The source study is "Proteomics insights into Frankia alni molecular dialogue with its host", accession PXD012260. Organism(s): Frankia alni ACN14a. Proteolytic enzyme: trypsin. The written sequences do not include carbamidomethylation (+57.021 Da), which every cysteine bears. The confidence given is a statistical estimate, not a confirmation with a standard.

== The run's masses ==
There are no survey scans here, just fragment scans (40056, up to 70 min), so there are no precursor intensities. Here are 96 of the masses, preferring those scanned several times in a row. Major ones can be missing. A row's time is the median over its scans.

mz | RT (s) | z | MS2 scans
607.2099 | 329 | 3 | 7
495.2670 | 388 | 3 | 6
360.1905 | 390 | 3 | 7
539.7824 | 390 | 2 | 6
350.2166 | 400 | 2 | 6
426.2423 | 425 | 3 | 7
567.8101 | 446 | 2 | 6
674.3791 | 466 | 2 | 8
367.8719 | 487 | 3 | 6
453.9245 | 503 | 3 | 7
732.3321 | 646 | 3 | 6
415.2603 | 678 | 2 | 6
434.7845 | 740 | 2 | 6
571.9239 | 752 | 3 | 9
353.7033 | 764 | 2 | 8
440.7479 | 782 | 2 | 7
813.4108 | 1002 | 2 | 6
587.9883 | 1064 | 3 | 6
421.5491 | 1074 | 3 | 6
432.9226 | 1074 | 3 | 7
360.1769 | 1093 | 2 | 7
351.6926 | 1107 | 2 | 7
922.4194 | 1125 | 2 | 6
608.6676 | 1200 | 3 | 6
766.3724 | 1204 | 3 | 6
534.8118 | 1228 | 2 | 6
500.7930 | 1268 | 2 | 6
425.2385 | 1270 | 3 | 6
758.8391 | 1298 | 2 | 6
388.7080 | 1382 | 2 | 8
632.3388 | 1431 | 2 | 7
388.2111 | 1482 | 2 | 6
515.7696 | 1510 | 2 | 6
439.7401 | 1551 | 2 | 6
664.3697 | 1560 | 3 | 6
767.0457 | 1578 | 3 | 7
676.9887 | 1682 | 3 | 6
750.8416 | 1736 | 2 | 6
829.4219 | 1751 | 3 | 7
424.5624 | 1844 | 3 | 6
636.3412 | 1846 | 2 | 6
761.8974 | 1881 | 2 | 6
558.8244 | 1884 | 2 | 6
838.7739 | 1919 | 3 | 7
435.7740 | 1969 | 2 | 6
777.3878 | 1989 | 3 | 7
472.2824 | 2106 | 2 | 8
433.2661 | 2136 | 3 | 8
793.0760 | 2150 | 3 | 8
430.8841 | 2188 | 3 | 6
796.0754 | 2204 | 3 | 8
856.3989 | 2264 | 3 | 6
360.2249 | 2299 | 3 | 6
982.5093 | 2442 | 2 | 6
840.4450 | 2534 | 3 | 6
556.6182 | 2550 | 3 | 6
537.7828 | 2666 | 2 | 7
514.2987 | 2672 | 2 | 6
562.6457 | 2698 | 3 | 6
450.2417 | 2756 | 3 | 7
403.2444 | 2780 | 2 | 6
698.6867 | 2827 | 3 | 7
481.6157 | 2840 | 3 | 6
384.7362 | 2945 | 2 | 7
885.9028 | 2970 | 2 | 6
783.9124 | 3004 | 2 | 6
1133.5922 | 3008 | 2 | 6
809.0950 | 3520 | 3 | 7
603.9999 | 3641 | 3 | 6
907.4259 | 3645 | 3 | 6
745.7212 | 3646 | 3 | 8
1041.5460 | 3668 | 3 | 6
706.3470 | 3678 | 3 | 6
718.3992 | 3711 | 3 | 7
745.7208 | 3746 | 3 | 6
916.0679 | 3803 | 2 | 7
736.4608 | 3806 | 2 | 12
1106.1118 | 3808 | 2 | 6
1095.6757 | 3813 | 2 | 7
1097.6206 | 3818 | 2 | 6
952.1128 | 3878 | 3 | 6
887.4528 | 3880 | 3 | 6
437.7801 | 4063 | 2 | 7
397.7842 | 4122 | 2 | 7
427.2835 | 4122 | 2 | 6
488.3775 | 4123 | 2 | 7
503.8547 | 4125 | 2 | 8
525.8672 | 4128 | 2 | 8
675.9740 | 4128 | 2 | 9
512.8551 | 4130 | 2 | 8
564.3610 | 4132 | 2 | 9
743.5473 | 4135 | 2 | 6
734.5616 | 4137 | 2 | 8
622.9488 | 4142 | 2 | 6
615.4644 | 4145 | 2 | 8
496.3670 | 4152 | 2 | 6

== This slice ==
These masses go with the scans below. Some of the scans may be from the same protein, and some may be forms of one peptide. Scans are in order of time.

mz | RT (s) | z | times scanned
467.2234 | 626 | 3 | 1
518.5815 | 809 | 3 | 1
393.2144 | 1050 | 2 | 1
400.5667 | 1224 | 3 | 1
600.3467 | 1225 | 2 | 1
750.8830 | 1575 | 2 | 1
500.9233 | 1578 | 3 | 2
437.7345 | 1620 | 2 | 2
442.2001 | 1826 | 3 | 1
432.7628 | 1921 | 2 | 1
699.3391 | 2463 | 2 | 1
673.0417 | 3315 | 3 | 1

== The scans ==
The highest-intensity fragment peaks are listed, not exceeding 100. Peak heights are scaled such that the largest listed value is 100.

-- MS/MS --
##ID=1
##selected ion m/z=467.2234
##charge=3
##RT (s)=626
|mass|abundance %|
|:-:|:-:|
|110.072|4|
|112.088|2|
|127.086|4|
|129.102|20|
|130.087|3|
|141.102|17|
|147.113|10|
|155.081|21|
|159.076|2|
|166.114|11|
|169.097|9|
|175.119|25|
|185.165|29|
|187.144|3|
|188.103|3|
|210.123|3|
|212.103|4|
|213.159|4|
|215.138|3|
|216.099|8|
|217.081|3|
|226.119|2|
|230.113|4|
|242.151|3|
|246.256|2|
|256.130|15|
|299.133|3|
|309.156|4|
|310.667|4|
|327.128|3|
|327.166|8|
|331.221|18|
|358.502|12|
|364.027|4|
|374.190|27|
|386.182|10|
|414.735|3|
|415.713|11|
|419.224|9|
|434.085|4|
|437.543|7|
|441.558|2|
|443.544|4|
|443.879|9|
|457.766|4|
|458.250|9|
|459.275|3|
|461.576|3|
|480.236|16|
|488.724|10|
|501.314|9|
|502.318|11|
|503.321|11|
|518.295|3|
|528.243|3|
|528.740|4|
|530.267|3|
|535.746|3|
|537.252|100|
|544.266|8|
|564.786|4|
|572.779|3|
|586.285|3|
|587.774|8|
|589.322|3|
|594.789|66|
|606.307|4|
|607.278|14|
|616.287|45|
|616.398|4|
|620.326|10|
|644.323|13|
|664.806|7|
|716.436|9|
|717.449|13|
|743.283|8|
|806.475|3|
Call: APGTPGGDAETDRR
Est. probability: 99%
Matched peaks: [(175.12, "y1"), (331.22, "y2"), (166.11, "y2++"), (374.19, "y6++"), (488.72, "y9++"), (537.25, "y10++"), (587.77, "y11++"), (616.29, "y12++"), (664.81, "y13++"), (443.54, "y13+++"), (169.10, "b2"), (226.12, "b3"), (327.17, "b4"), (530.27, "y4-NH3"), (528.24, "y10-H2O++"), (528.74, "y10-NH3++"), (607.28, "y12-H2O++"), (309.16, "b4-H2O"), (141.10, "a2"), (127.09, "int PG-CO"), (155.08, "int PG"), (159.08, "int GT"), (212.10, "int PGG"), (217.08, "int TD"), (256.13, "int PGT"), (327.13, "int PGGD"), (112.09, "imm R-NH3")]

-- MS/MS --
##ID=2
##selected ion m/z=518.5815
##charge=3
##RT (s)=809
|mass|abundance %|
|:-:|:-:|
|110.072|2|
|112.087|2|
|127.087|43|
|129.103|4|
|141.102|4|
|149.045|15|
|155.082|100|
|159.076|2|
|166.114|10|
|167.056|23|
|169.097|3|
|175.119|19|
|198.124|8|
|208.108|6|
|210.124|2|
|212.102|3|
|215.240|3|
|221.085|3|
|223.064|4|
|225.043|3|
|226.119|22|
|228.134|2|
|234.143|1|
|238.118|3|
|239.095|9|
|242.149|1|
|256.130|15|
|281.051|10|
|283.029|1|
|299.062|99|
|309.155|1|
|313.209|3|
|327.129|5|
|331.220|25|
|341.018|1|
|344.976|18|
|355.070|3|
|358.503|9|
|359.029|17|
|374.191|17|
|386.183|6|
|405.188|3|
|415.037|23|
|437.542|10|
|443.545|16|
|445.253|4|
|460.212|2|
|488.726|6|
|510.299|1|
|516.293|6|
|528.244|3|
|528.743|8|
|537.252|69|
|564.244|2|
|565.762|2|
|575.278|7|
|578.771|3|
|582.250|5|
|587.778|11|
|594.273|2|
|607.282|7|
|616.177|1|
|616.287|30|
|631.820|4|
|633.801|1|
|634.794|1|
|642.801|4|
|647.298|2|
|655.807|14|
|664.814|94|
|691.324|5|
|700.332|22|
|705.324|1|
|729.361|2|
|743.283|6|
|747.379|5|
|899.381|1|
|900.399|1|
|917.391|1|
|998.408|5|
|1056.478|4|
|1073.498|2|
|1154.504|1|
Relative to scan 1, this peptide measures about 154.07 Da heavier. Recurring here: that scan's y2++, y6++, y9++, y10++, y11++, y12++, y13++ and y13+++.
Call: GPAPGTPGGDAETDRR
Est. probability: 99%
Matched peaks: [(175.12, "y1"), (331.22, "y2"), (166.11, "y2++"), (747.38, "y6"), (374.19, "y6++"), (460.21, "y8++"), (488.73, "y9++"), (1073.50, "y10"), (537.25, "y10++"), (587.78, "y11++"), (616.29, "y12++"), (664.81, "y13++"), (443.55, "y13+++"), (700.33, "y14++"), (155.08, "b2"), (226.12, "b3"), (313.21, "y2-H2O"), (729.36, "y6-H2O"), (1056.48, "y10-NH3"), (528.24, "y10-H2O++"), (528.74, "y10-NH3++"), (578.77, "y11-H2O++"), (607.28, "y12-H2O++"), (655.81, "y13-H2O++"), (691.32, "y14-H2O++"), (208.11, "b3-H2O"), (127.09, "a2"), (198.12, "a3"), (141.10, "int PA-CO"), (159.08, "int GT"), (169.10, "int PA"), (212.10, "int PGG"), (238.12, "int PGT-H2O"), (256.13, "int PGT"), (327.13, "int PGGD"), (112.09, "imm R-NH3")]

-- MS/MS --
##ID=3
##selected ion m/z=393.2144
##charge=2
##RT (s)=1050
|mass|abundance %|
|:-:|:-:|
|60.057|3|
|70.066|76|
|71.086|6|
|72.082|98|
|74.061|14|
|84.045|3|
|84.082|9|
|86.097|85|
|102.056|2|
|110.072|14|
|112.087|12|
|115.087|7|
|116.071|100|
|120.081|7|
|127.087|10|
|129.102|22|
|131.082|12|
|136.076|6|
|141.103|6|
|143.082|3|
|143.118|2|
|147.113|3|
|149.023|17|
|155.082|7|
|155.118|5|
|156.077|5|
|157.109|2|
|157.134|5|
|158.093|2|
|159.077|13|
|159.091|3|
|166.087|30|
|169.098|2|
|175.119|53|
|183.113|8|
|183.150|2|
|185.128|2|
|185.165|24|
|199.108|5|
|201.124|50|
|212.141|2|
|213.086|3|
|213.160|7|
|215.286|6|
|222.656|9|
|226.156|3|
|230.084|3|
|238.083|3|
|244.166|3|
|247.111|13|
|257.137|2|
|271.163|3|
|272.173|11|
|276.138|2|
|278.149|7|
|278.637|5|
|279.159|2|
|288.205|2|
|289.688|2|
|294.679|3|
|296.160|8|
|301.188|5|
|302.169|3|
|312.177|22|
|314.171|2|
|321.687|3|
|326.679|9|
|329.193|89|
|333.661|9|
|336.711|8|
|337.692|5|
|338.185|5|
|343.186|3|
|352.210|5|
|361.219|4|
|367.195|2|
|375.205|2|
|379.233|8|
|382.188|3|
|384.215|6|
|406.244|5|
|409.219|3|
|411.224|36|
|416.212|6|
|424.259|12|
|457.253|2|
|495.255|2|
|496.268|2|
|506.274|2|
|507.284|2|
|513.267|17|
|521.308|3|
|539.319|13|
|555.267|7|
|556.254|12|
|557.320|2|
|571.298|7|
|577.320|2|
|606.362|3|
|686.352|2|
Call: VM[Oxidation]KPPTP
Est. probability: 98%
Matched peaks: [(116.07, "y1"), (314.17, "y3"), (411.22, "y4"), (539.32, "y5"), (686.35, "y6"), (247.11, "b2"), (375.21, "b3"), (199.11, "y2-H2O"), (296.16, "y3-H2O"), (521.31, "y5-H2O"), (183.11, "b2-CH4SO"), (606.36, "b6-CH4SO"), (326.68, "b6-H2O++"), (424.26, "int KPPT"), (70.07, "imm P"), (72.08, "imm V"), (74.06, "imm T"), (84.08, "imm K-NH3")]

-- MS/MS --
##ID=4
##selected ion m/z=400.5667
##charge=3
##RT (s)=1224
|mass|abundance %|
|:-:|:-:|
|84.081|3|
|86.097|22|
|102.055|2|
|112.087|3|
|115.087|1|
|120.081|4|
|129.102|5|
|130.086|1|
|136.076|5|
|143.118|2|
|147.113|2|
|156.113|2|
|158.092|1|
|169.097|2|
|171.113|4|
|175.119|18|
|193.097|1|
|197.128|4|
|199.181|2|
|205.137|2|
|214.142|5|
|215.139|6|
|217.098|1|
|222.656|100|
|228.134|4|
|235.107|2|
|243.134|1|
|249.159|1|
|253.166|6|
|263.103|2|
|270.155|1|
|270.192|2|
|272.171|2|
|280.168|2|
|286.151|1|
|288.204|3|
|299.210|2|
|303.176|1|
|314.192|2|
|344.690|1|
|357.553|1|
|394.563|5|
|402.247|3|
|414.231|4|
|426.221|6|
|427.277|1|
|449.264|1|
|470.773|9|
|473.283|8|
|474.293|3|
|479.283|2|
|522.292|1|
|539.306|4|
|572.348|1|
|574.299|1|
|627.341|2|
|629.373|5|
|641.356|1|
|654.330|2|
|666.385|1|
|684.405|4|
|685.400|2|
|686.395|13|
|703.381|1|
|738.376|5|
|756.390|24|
Call: EILREDLRR
Est. probability: 99%
Matched peaks: [(175.12, "y1"), (222.66, "y3++"), (280.17, "y4++"), (344.69, "y5++"), (479.28, "y7++"), (357.55, "y8+++"), (243.13, "b2"), (641.36, "b5"), (756.39, "b6"), (158.09, "y1-NH3"), (314.19, "y2-NH3"), (427.28, "y3-NH3"), (214.14, "y3-NH3++"), (414.23, "y6-NH3++"), (470.77, "y7-NH3++"), (738.38, "b6-H2O"), (102.06, "a1"), (215.14, "a2"), (394.56, "prec-H2O+++"), (270.19, "int LR"), (286.15, "int RE"), (86.10, "imm L/I"), (112.09, "imm R-NH3")]

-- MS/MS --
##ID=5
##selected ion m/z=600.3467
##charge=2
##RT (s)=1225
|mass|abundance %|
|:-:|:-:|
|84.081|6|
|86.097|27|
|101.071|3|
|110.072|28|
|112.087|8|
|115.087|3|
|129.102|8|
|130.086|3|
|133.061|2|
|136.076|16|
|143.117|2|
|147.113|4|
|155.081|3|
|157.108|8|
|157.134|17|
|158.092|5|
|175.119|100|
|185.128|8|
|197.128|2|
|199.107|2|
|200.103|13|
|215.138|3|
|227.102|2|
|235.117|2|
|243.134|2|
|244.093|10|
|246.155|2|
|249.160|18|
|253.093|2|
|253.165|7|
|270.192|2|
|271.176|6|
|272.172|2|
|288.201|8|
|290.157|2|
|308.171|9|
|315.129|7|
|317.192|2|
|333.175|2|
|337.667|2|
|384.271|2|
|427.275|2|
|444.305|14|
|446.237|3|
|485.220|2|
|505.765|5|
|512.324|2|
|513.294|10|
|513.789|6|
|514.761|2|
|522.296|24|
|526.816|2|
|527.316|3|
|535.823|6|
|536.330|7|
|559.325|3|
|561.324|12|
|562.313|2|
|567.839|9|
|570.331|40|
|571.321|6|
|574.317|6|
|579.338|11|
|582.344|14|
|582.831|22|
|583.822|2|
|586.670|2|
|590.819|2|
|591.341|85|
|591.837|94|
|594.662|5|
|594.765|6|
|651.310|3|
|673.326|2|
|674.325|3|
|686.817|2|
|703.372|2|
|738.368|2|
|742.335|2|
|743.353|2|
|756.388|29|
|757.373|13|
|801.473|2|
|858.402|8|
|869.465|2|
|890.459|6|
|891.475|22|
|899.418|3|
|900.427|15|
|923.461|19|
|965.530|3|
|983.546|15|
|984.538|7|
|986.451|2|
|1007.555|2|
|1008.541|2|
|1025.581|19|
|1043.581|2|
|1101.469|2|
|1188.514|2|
Same neutral mass as scan 4, in a different charge state and at about the same time. Recurring here: that scan's b2, b6 and y1.
Call: EILREDLRR
Est. probability: 99%
Matched peaks: [(175.12, "y1"), (444.31, "y3"), (559.33, "y4"), (535.82, "y8++"), (243.13, "b2"), (512.32, "b4"), (756.39, "b6"), (869.47, "b7"), (1025.58, "b8"), (513.29, "b8++"), (157.11, "y1-H2O"), (158.09, "y1-NH3"), (427.28, "y3-NH3"), (526.82, "y8-H2O++"), (527.32, "y8-NH3++"), (738.37, "b6-H2O"), (1007.56, "b8-H2O"), (1008.54, "b8-NH3"), (215.14, "a2"), (591.34, "prec-H2O++"), (591.84, "prec-NH3++"), (270.19, "int LR"), (86.10, "imm L/I"), (112.09, "imm R-NH3")]

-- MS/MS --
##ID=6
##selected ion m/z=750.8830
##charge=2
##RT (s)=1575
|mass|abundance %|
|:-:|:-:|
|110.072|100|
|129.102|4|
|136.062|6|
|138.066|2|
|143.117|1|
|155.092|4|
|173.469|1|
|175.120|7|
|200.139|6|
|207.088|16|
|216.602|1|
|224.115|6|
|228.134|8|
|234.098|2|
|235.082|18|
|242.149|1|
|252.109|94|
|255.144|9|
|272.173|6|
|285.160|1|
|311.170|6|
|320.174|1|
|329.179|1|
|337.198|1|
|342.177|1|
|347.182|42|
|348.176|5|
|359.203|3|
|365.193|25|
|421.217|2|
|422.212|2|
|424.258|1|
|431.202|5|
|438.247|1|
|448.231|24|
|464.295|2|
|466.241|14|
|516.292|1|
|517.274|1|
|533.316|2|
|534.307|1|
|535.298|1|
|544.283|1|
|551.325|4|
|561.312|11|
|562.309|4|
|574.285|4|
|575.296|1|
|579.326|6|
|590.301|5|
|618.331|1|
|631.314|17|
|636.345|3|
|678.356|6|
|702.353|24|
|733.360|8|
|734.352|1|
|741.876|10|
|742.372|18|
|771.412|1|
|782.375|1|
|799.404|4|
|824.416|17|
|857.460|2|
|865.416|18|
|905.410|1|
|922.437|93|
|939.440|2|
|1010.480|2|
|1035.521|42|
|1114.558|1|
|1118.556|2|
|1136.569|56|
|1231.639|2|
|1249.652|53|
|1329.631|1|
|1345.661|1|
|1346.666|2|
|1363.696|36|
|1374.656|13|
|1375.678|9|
Call: HNLTIGYAGGSASPR
Est. probability: 99%
Matched peaks: [(175.12, "y1"), (272.17, "y2"), (359.20, "y3"), (517.27, "y5"), (631.31, "y7"), (702.35, "y8"), (865.42, "y9"), (922.44, "y10"), (1035.52, "y11"), (1136.57, "y12"), (1249.65, "y13"), (1363.70, "y14"), (252.11, "b2"), (365.19, "b3"), (466.24, "b4"), (579.33, "b5"), (636.35, "b6"), (799.40, "b7"), (255.14, "y2-NH3"), (342.18, "y3-NH3"), (905.41, "y10-NH3"), (1118.56, "y12-H2O"), (1231.64, "y13-H2O"), (1346.67, "y14-NH3"), (234.10, "b2-H2O"), (235.08, "b2-NH3"), (347.18, "b3-H2O"), (448.23, "b4-H2O"), (561.31, "b5-H2O"), (618.33, "b6-H2O"), (224.12, "a2"), (337.20, "a3"), (438.25, "a4"), (771.41, "a7"), (741.88, "prec-H2O++"), (742.37, "prec-NH3++"), (200.14, "int NL-CO"), (228.13, "int NL"), (311.17, "int NLT-H2O"), (329.18, "int NLT"), (110.07, "imm H")]

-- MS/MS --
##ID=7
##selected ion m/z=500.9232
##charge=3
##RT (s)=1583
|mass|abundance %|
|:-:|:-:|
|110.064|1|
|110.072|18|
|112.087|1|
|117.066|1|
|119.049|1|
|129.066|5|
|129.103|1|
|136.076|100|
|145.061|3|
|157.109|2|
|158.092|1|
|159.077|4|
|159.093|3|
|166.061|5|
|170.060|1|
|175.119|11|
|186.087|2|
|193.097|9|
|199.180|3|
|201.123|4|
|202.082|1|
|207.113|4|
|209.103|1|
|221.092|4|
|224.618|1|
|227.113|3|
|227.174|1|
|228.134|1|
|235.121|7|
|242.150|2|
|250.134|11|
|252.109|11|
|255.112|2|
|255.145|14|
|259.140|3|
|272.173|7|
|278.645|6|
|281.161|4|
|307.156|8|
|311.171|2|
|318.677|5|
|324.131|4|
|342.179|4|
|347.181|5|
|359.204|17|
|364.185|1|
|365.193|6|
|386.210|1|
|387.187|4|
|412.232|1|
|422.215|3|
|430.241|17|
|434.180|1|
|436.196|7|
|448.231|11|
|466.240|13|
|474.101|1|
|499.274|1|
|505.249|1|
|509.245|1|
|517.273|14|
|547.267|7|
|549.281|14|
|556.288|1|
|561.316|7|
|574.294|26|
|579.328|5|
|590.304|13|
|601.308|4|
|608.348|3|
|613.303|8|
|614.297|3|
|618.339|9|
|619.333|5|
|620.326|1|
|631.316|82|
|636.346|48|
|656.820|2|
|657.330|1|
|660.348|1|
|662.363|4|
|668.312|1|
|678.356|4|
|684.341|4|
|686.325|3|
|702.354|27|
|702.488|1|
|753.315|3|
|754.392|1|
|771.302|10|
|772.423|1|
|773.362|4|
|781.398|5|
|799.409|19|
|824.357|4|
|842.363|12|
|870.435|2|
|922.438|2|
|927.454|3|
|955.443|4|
The same neutral mass as scan 6, at another charge and at about the same time. The peaks in common include that scan's b7, y1, y2, y3, y5, y7, y8 and y10.
Call: HNLTIGYAGGSASPR
Est. probability: 99%
Matched peaks: [(175.12, "y1"), (272.17, "y2"), (359.20, "y3"), (430.24, "y4"), (517.27, "y5"), (259.14, "y5++"), (574.29, "y6"), (631.32, "y7"), (702.35, "y8"), (922.44, "y10"), (252.11, "b2"), (365.19, "b3"), (466.24, "b4"), (579.33, "b5"), (636.35, "b6"), (318.68, "b6++"), (799.41, "b7"), (157.11, "y1-H2O"), (158.09, "y1-NH3"), (255.15, "y2-NH3"), (342.18, "y3-NH3"), (412.23, "y4-H2O"), (207.11, "y4-NH3++"), (250.13, "y5-H2O++"), (556.29, "y6-H2O"), (278.65, "y6-H2O++"), (613.30, "y7-H2O"), (307.16, "y7-H2O++"), (684.34, "y8-H2O"), (347.18, "b3-H2O"), (448.23, "b4-H2O"), (224.62, "b4-H2O++"), (561.32, "b5-H2O"), (281.16, "b5-H2O++"), (618.34, "b6-H2O"), (781.40, "b7-H2O"), (608.35, "a6"), (117.07, "int GS-CO"), (129.07, "int AG"), (145.06, "int GS"), (159.08, "int SA"), (186.09, "int AGG"), (193.10, "int GY-CO"), (202.08, "int GGS"), (221.09, "int GY"), (228.13, "int NL"), (110.07, "imm H"), (112.09, "imm R-NH3"), (136.08, "imm Y")]
Probably co-isolated: EGRPSEDAILTCR, 3+, precursor 501.91. Ions: y3 436.20, y4 549.28, y5 662.36, b8 842.36, b9 955.44

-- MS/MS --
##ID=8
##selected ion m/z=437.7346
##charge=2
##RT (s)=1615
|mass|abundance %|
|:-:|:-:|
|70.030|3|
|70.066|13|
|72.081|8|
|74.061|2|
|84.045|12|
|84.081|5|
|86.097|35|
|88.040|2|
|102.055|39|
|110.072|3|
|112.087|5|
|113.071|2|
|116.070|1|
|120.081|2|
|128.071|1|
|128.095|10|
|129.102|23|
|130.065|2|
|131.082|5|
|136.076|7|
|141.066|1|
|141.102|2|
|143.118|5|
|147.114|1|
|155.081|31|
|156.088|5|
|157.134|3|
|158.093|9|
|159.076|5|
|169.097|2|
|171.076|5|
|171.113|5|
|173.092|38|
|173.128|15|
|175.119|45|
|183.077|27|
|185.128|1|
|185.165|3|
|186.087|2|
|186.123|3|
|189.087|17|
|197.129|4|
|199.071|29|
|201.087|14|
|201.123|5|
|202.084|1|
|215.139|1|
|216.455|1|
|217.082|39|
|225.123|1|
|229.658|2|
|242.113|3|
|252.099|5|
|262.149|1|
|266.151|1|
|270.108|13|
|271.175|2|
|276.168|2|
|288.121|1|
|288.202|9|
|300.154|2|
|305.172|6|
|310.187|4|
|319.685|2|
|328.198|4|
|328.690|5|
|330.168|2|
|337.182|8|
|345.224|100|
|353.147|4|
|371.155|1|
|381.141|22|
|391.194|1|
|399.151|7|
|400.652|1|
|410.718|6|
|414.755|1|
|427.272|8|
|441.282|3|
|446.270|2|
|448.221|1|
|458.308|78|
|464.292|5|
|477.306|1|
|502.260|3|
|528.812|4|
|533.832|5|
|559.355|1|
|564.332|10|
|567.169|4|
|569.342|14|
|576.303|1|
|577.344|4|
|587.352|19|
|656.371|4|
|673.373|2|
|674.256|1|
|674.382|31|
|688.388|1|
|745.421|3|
Call: EASELGLR
Est. probability: 99%
Matched peaks: [(175.12, "y1"), (288.20, "y2"), (345.22, "y3"), (458.31, "y4"), (229.66, "y4++"), (587.35, "y5"), (674.38, "y6"), (745.42, "y7"), (201.09, "b2"), (288.12, "b3"), (158.09, "y1-NH3"), (271.18, "y2-NH3"), (328.20, "y3-NH3"), (441.28, "y4-NH3"), (569.34, "y5-H2O"), (656.37, "y6-H2O"), (328.69, "y6-H2O++"), (183.08, "b2-H2O"), (270.11, "b3-H2O"), (399.15, "b4-H2O"), (102.06, "a1"), (173.09, "a2"), (131.08, "int AS-CO"), (141.07, "int AS-H2O"), (143.12, "int LG-CO"), (159.08, "int AS"), (171.11, "int LG"), (189.09, "int SE-CO"), (199.07, "int SE-H2O"), (217.08, "int SE"), (300.15, "int ELG"), (330.17, "int SEL"), (84.05, "imm E-H2O"), (86.10, "imm L/I"), (112.09, "imm R-NH3")]

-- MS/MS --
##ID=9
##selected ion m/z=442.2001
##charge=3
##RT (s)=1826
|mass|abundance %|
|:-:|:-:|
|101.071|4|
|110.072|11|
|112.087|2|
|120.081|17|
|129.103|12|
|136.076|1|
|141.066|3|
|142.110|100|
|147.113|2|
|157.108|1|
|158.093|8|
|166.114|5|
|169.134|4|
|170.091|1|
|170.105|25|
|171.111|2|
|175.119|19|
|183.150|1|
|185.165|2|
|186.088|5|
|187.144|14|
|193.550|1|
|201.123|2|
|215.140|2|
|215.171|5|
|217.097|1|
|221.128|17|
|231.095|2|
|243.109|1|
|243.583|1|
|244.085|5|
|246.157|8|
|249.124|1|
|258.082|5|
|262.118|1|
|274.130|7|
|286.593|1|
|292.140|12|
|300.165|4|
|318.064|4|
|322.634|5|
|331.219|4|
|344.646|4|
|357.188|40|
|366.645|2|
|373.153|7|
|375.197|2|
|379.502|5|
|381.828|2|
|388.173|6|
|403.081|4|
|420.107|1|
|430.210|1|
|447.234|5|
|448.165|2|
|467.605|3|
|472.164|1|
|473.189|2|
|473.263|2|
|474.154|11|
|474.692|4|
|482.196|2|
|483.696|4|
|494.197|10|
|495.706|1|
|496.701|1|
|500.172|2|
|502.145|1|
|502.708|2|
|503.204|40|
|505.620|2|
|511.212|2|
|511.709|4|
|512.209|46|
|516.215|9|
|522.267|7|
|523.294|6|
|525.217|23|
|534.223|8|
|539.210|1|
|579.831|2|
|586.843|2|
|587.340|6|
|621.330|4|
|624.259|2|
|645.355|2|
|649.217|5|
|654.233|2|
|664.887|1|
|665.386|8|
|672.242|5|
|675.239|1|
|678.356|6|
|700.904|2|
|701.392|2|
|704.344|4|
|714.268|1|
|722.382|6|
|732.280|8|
Call: unidentified

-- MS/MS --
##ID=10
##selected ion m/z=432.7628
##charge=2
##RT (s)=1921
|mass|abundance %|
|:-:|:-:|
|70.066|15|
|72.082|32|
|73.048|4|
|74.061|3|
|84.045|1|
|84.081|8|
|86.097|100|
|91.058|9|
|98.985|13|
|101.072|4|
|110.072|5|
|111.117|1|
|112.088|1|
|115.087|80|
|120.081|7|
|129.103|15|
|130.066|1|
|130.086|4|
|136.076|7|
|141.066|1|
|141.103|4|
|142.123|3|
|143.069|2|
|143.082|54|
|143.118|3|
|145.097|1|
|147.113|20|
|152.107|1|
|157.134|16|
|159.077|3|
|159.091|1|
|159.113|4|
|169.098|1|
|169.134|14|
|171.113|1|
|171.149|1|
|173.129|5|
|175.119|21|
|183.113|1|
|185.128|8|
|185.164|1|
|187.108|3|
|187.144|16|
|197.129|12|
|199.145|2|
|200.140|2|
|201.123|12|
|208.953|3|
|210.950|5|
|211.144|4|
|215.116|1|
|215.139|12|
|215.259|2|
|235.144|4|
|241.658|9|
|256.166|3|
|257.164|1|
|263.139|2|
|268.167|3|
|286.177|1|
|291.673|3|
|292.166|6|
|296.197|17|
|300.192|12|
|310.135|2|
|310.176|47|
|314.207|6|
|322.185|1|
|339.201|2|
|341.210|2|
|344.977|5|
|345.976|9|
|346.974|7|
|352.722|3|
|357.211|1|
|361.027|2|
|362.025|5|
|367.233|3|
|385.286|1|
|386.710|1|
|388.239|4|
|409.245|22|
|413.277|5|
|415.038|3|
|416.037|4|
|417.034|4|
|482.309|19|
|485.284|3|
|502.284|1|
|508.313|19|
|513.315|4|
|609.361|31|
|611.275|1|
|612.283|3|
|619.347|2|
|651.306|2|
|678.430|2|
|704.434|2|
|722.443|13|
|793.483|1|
Call: AALTVVYK
Est. probability: 99%
Matched peaks: [(147.11, "y1"), (310.18, "y2"), (409.25, "y3"), (508.31, "y4"), (609.36, "y5"), (722.44, "y6"), (793.48, "y7"), (143.08, "b2"), (256.17, "b3"), (357.21, "b4"), (129.10, "y1-H2O"), (130.09, "y1-NH3"), (292.17, "y2-H2O"), (704.43, "y6-H2O"), (352.72, "y6-H2O++"), (388.24, "y7-H2O++"), (339.20, "b4-H2O"), (115.09, "a2"), (157.13, "int AL-CO"), (171.15, "int VV-CO"), (173.13, "int TV-CO"), (183.11, "int TV-H2O"), (185.13, "int AL"), (187.14, "int LT-CO"), (197.13, "int LT-H2O"), (199.15, "int VV"), (201.12, "int TV"), (215.14, "int LT"), (235.14, "int VY-CO"), (263.14, "int VY"), (268.17, "int ALT-H2O"), (286.18, "int ALT"), (296.20, "int LTV-H2O"), (300.19, "int TVV"), (314.21, "int LTV"), (413.28, "int LTVV"), (72.08, "imm V"), (74.06, "imm T"), (84.08, "imm K-NH3"), (86.10, "imm L/I"), (136.08, "imm Y")]

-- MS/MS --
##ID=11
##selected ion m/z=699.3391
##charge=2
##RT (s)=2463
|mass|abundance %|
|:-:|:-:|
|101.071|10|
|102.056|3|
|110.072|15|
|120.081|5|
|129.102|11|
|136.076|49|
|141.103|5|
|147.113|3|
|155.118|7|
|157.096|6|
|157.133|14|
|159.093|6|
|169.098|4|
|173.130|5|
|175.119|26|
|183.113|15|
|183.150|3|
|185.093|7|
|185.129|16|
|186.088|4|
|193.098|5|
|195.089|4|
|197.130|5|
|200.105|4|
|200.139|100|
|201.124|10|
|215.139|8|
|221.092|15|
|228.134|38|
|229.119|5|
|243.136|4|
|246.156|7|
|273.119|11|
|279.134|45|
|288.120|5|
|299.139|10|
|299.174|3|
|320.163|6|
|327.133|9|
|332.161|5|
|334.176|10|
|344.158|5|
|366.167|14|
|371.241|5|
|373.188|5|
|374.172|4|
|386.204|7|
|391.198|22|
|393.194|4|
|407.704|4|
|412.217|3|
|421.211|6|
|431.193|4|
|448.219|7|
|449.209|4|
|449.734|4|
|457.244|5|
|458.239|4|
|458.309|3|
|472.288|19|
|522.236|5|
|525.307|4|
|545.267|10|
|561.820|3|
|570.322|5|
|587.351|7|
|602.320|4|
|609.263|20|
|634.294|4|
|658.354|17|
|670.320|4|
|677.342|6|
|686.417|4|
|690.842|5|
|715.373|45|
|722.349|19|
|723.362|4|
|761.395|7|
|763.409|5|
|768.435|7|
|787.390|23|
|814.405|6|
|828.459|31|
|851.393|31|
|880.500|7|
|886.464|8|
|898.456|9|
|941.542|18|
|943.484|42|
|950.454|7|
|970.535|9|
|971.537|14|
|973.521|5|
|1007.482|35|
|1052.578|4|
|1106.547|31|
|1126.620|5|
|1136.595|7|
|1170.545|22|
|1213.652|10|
Call: NLYGVELSEM[Oxidation]AR
Est. probability: 99%
Matched peaks: [(175.12, "y1"), (246.16, "y2"), (393.19, "y3"), (522.24, "y4"), (609.26, "y5"), (722.35, "y6"), (851.39, "y7"), (950.45, "y8"), (1007.48, "y9"), (1170.55, "y10"), (228.13, "b2"), (391.20, "b3"), (448.22, "b4"), (458.24, "y4-CH4SO"), (545.27, "y5-CH4SO"), (787.39, "y7-CH4SO"), (886.46, "y8-CH4SO"), (943.48, "y9-CH4SO"), (1106.55, "y10-CH4SO"), (373.19, "b3-H2O"), (374.17, "b3-NH3"), (431.19, "b4-NH3"), (200.14, "a2"), (320.16, "int YGV"), (334.18, "int LYG"), (102.06, "imm E"), (136.08, "imm Y")]
Probably co-isolated: IASGQLLGADTPVR, 2+, precursor 699.39. Ions: b2 185.13, y3 371.24, b5 457.24, y4 472.29, b6 570.32, y6 658.35, y7 715.37, y8 828.46, y9 941.54, y11 1126.62, y12 1213.65

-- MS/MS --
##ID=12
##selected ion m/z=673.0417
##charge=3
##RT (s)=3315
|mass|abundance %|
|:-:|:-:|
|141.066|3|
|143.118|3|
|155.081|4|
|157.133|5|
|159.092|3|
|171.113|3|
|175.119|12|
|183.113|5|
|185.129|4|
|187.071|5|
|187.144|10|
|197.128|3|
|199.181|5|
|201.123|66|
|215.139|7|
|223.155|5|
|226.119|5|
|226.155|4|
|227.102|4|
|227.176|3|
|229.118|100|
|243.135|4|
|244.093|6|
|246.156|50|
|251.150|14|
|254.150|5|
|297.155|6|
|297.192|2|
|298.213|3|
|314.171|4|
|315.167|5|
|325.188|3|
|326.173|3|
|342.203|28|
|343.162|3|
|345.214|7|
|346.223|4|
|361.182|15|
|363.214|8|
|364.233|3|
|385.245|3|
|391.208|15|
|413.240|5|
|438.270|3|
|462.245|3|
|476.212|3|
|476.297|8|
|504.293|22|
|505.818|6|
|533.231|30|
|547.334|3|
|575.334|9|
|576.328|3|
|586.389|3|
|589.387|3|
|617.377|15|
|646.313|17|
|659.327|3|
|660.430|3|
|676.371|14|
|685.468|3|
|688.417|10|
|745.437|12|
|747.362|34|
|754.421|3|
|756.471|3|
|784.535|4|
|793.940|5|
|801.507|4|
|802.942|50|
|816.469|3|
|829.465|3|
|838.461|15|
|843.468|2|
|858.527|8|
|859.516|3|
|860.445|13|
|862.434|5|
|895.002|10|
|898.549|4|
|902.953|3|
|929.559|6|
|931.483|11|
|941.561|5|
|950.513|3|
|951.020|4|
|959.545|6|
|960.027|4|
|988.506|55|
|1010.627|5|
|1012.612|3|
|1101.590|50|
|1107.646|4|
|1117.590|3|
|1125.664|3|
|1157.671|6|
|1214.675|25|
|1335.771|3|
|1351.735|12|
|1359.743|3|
Call: VELAPGVHLLGAITIGDDAR
Est. probability: 99%
Matched peaks: [(175.12, "y1"), (246.16, "y2"), (361.18, "y3"), (476.21, "y4"), (533.23, "y5"), (646.31, "y6"), (747.36, "y7"), (860.45, "y8"), (931.48, "y9"), (988.51, "y10"), (1101.59, "y11"), (1214.68, "y12"), (1351.74, "y13"), (676.37, "y13++"), (754.42, "y15++"), (802.94, "y16++"), (838.46, "y17++"), (895.00, "y18++"), (229.12, "b2"), (342.20, "b3"), (413.24, "b4"), (1157.67, "b12"), (793.94, "y16-H2O++"), (950.51, "y19-H2O++"), (201.12, "a2"), (385.25, "a4"), (143.12, "int LG-CO"), (155.08, "int PG"), (157.13, "int LA-CO"), (171.11, "int LG"), (185.13, "int LA"), (187.07, "int DA"), (187.14, "int IT-CO"), (197.13, "int IT-H2O"), (199.18, "int LL-CO"), (215.14, "int IT"), (223.16, "int HL-CO"), (226.12, "int APG"), (227.18, "int LL"), (243.14, "int EL"), (251.15, "int HL"), (254.15, "int PGV"), (314.17, "int ELA"), (325.19, "int APGV"), (364.23, "int HLL"), (391.21, "int PGVH"), (504.29, "int PGVHL"), (617.38, "int PGVHLL"), (951.02, "y19-H2O++ iso1")]

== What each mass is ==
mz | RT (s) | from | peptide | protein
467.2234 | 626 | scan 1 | APGTPGGDAETDRR | Serine O-acetyltransferase (Q0RCE5)
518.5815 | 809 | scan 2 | GPAPGTPGGDAETDRR | Serine O-acetyltransferase (Q0RCE5)
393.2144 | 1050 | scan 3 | VM[Oxidation]KPPTP | Serine O-acetyltransferase (Q0RCE5)
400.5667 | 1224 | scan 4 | EILREDLRR | Serine O-acetyltransferase (Q0RCE5)
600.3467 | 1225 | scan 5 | EILREDLRR | Serine O-acetyltransferase (Q0RCE5)
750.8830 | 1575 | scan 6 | HNLTIGYAGGSASPR | Serine O-acetyltransferase (Q0RCE5)
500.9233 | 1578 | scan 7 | HNLTIGYAGGSASPR | Serine O-acetyltransferase (Q0RCE5)
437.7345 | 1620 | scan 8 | EASELGLR | Serine O-acetyltransferase (Q0RCE5)
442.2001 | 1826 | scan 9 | not assigned | -
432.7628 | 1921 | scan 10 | AALTVVYK | Serine O-acetyltransferase (Q0RCE5)
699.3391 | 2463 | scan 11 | NLYGVELSEM[Oxidation]AR | Serine O-acetyltransferase (Q0RCE5)
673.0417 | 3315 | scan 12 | VELAPGVHLLGAITIGDDAR | Serine O-acetyltransferase (Q0RCE5)

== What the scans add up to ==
- Scans 1, 2, 3, 4, 5, 6, 7, 8, 10, 11 and 12: 9 peptides of Serine O-acetyltransferase (FRAAL6257, Q0RCE5). These scans cover residues 42-74, 105-112, 121-132, 161-175, 184-203 and 227-233 of its 233 residues.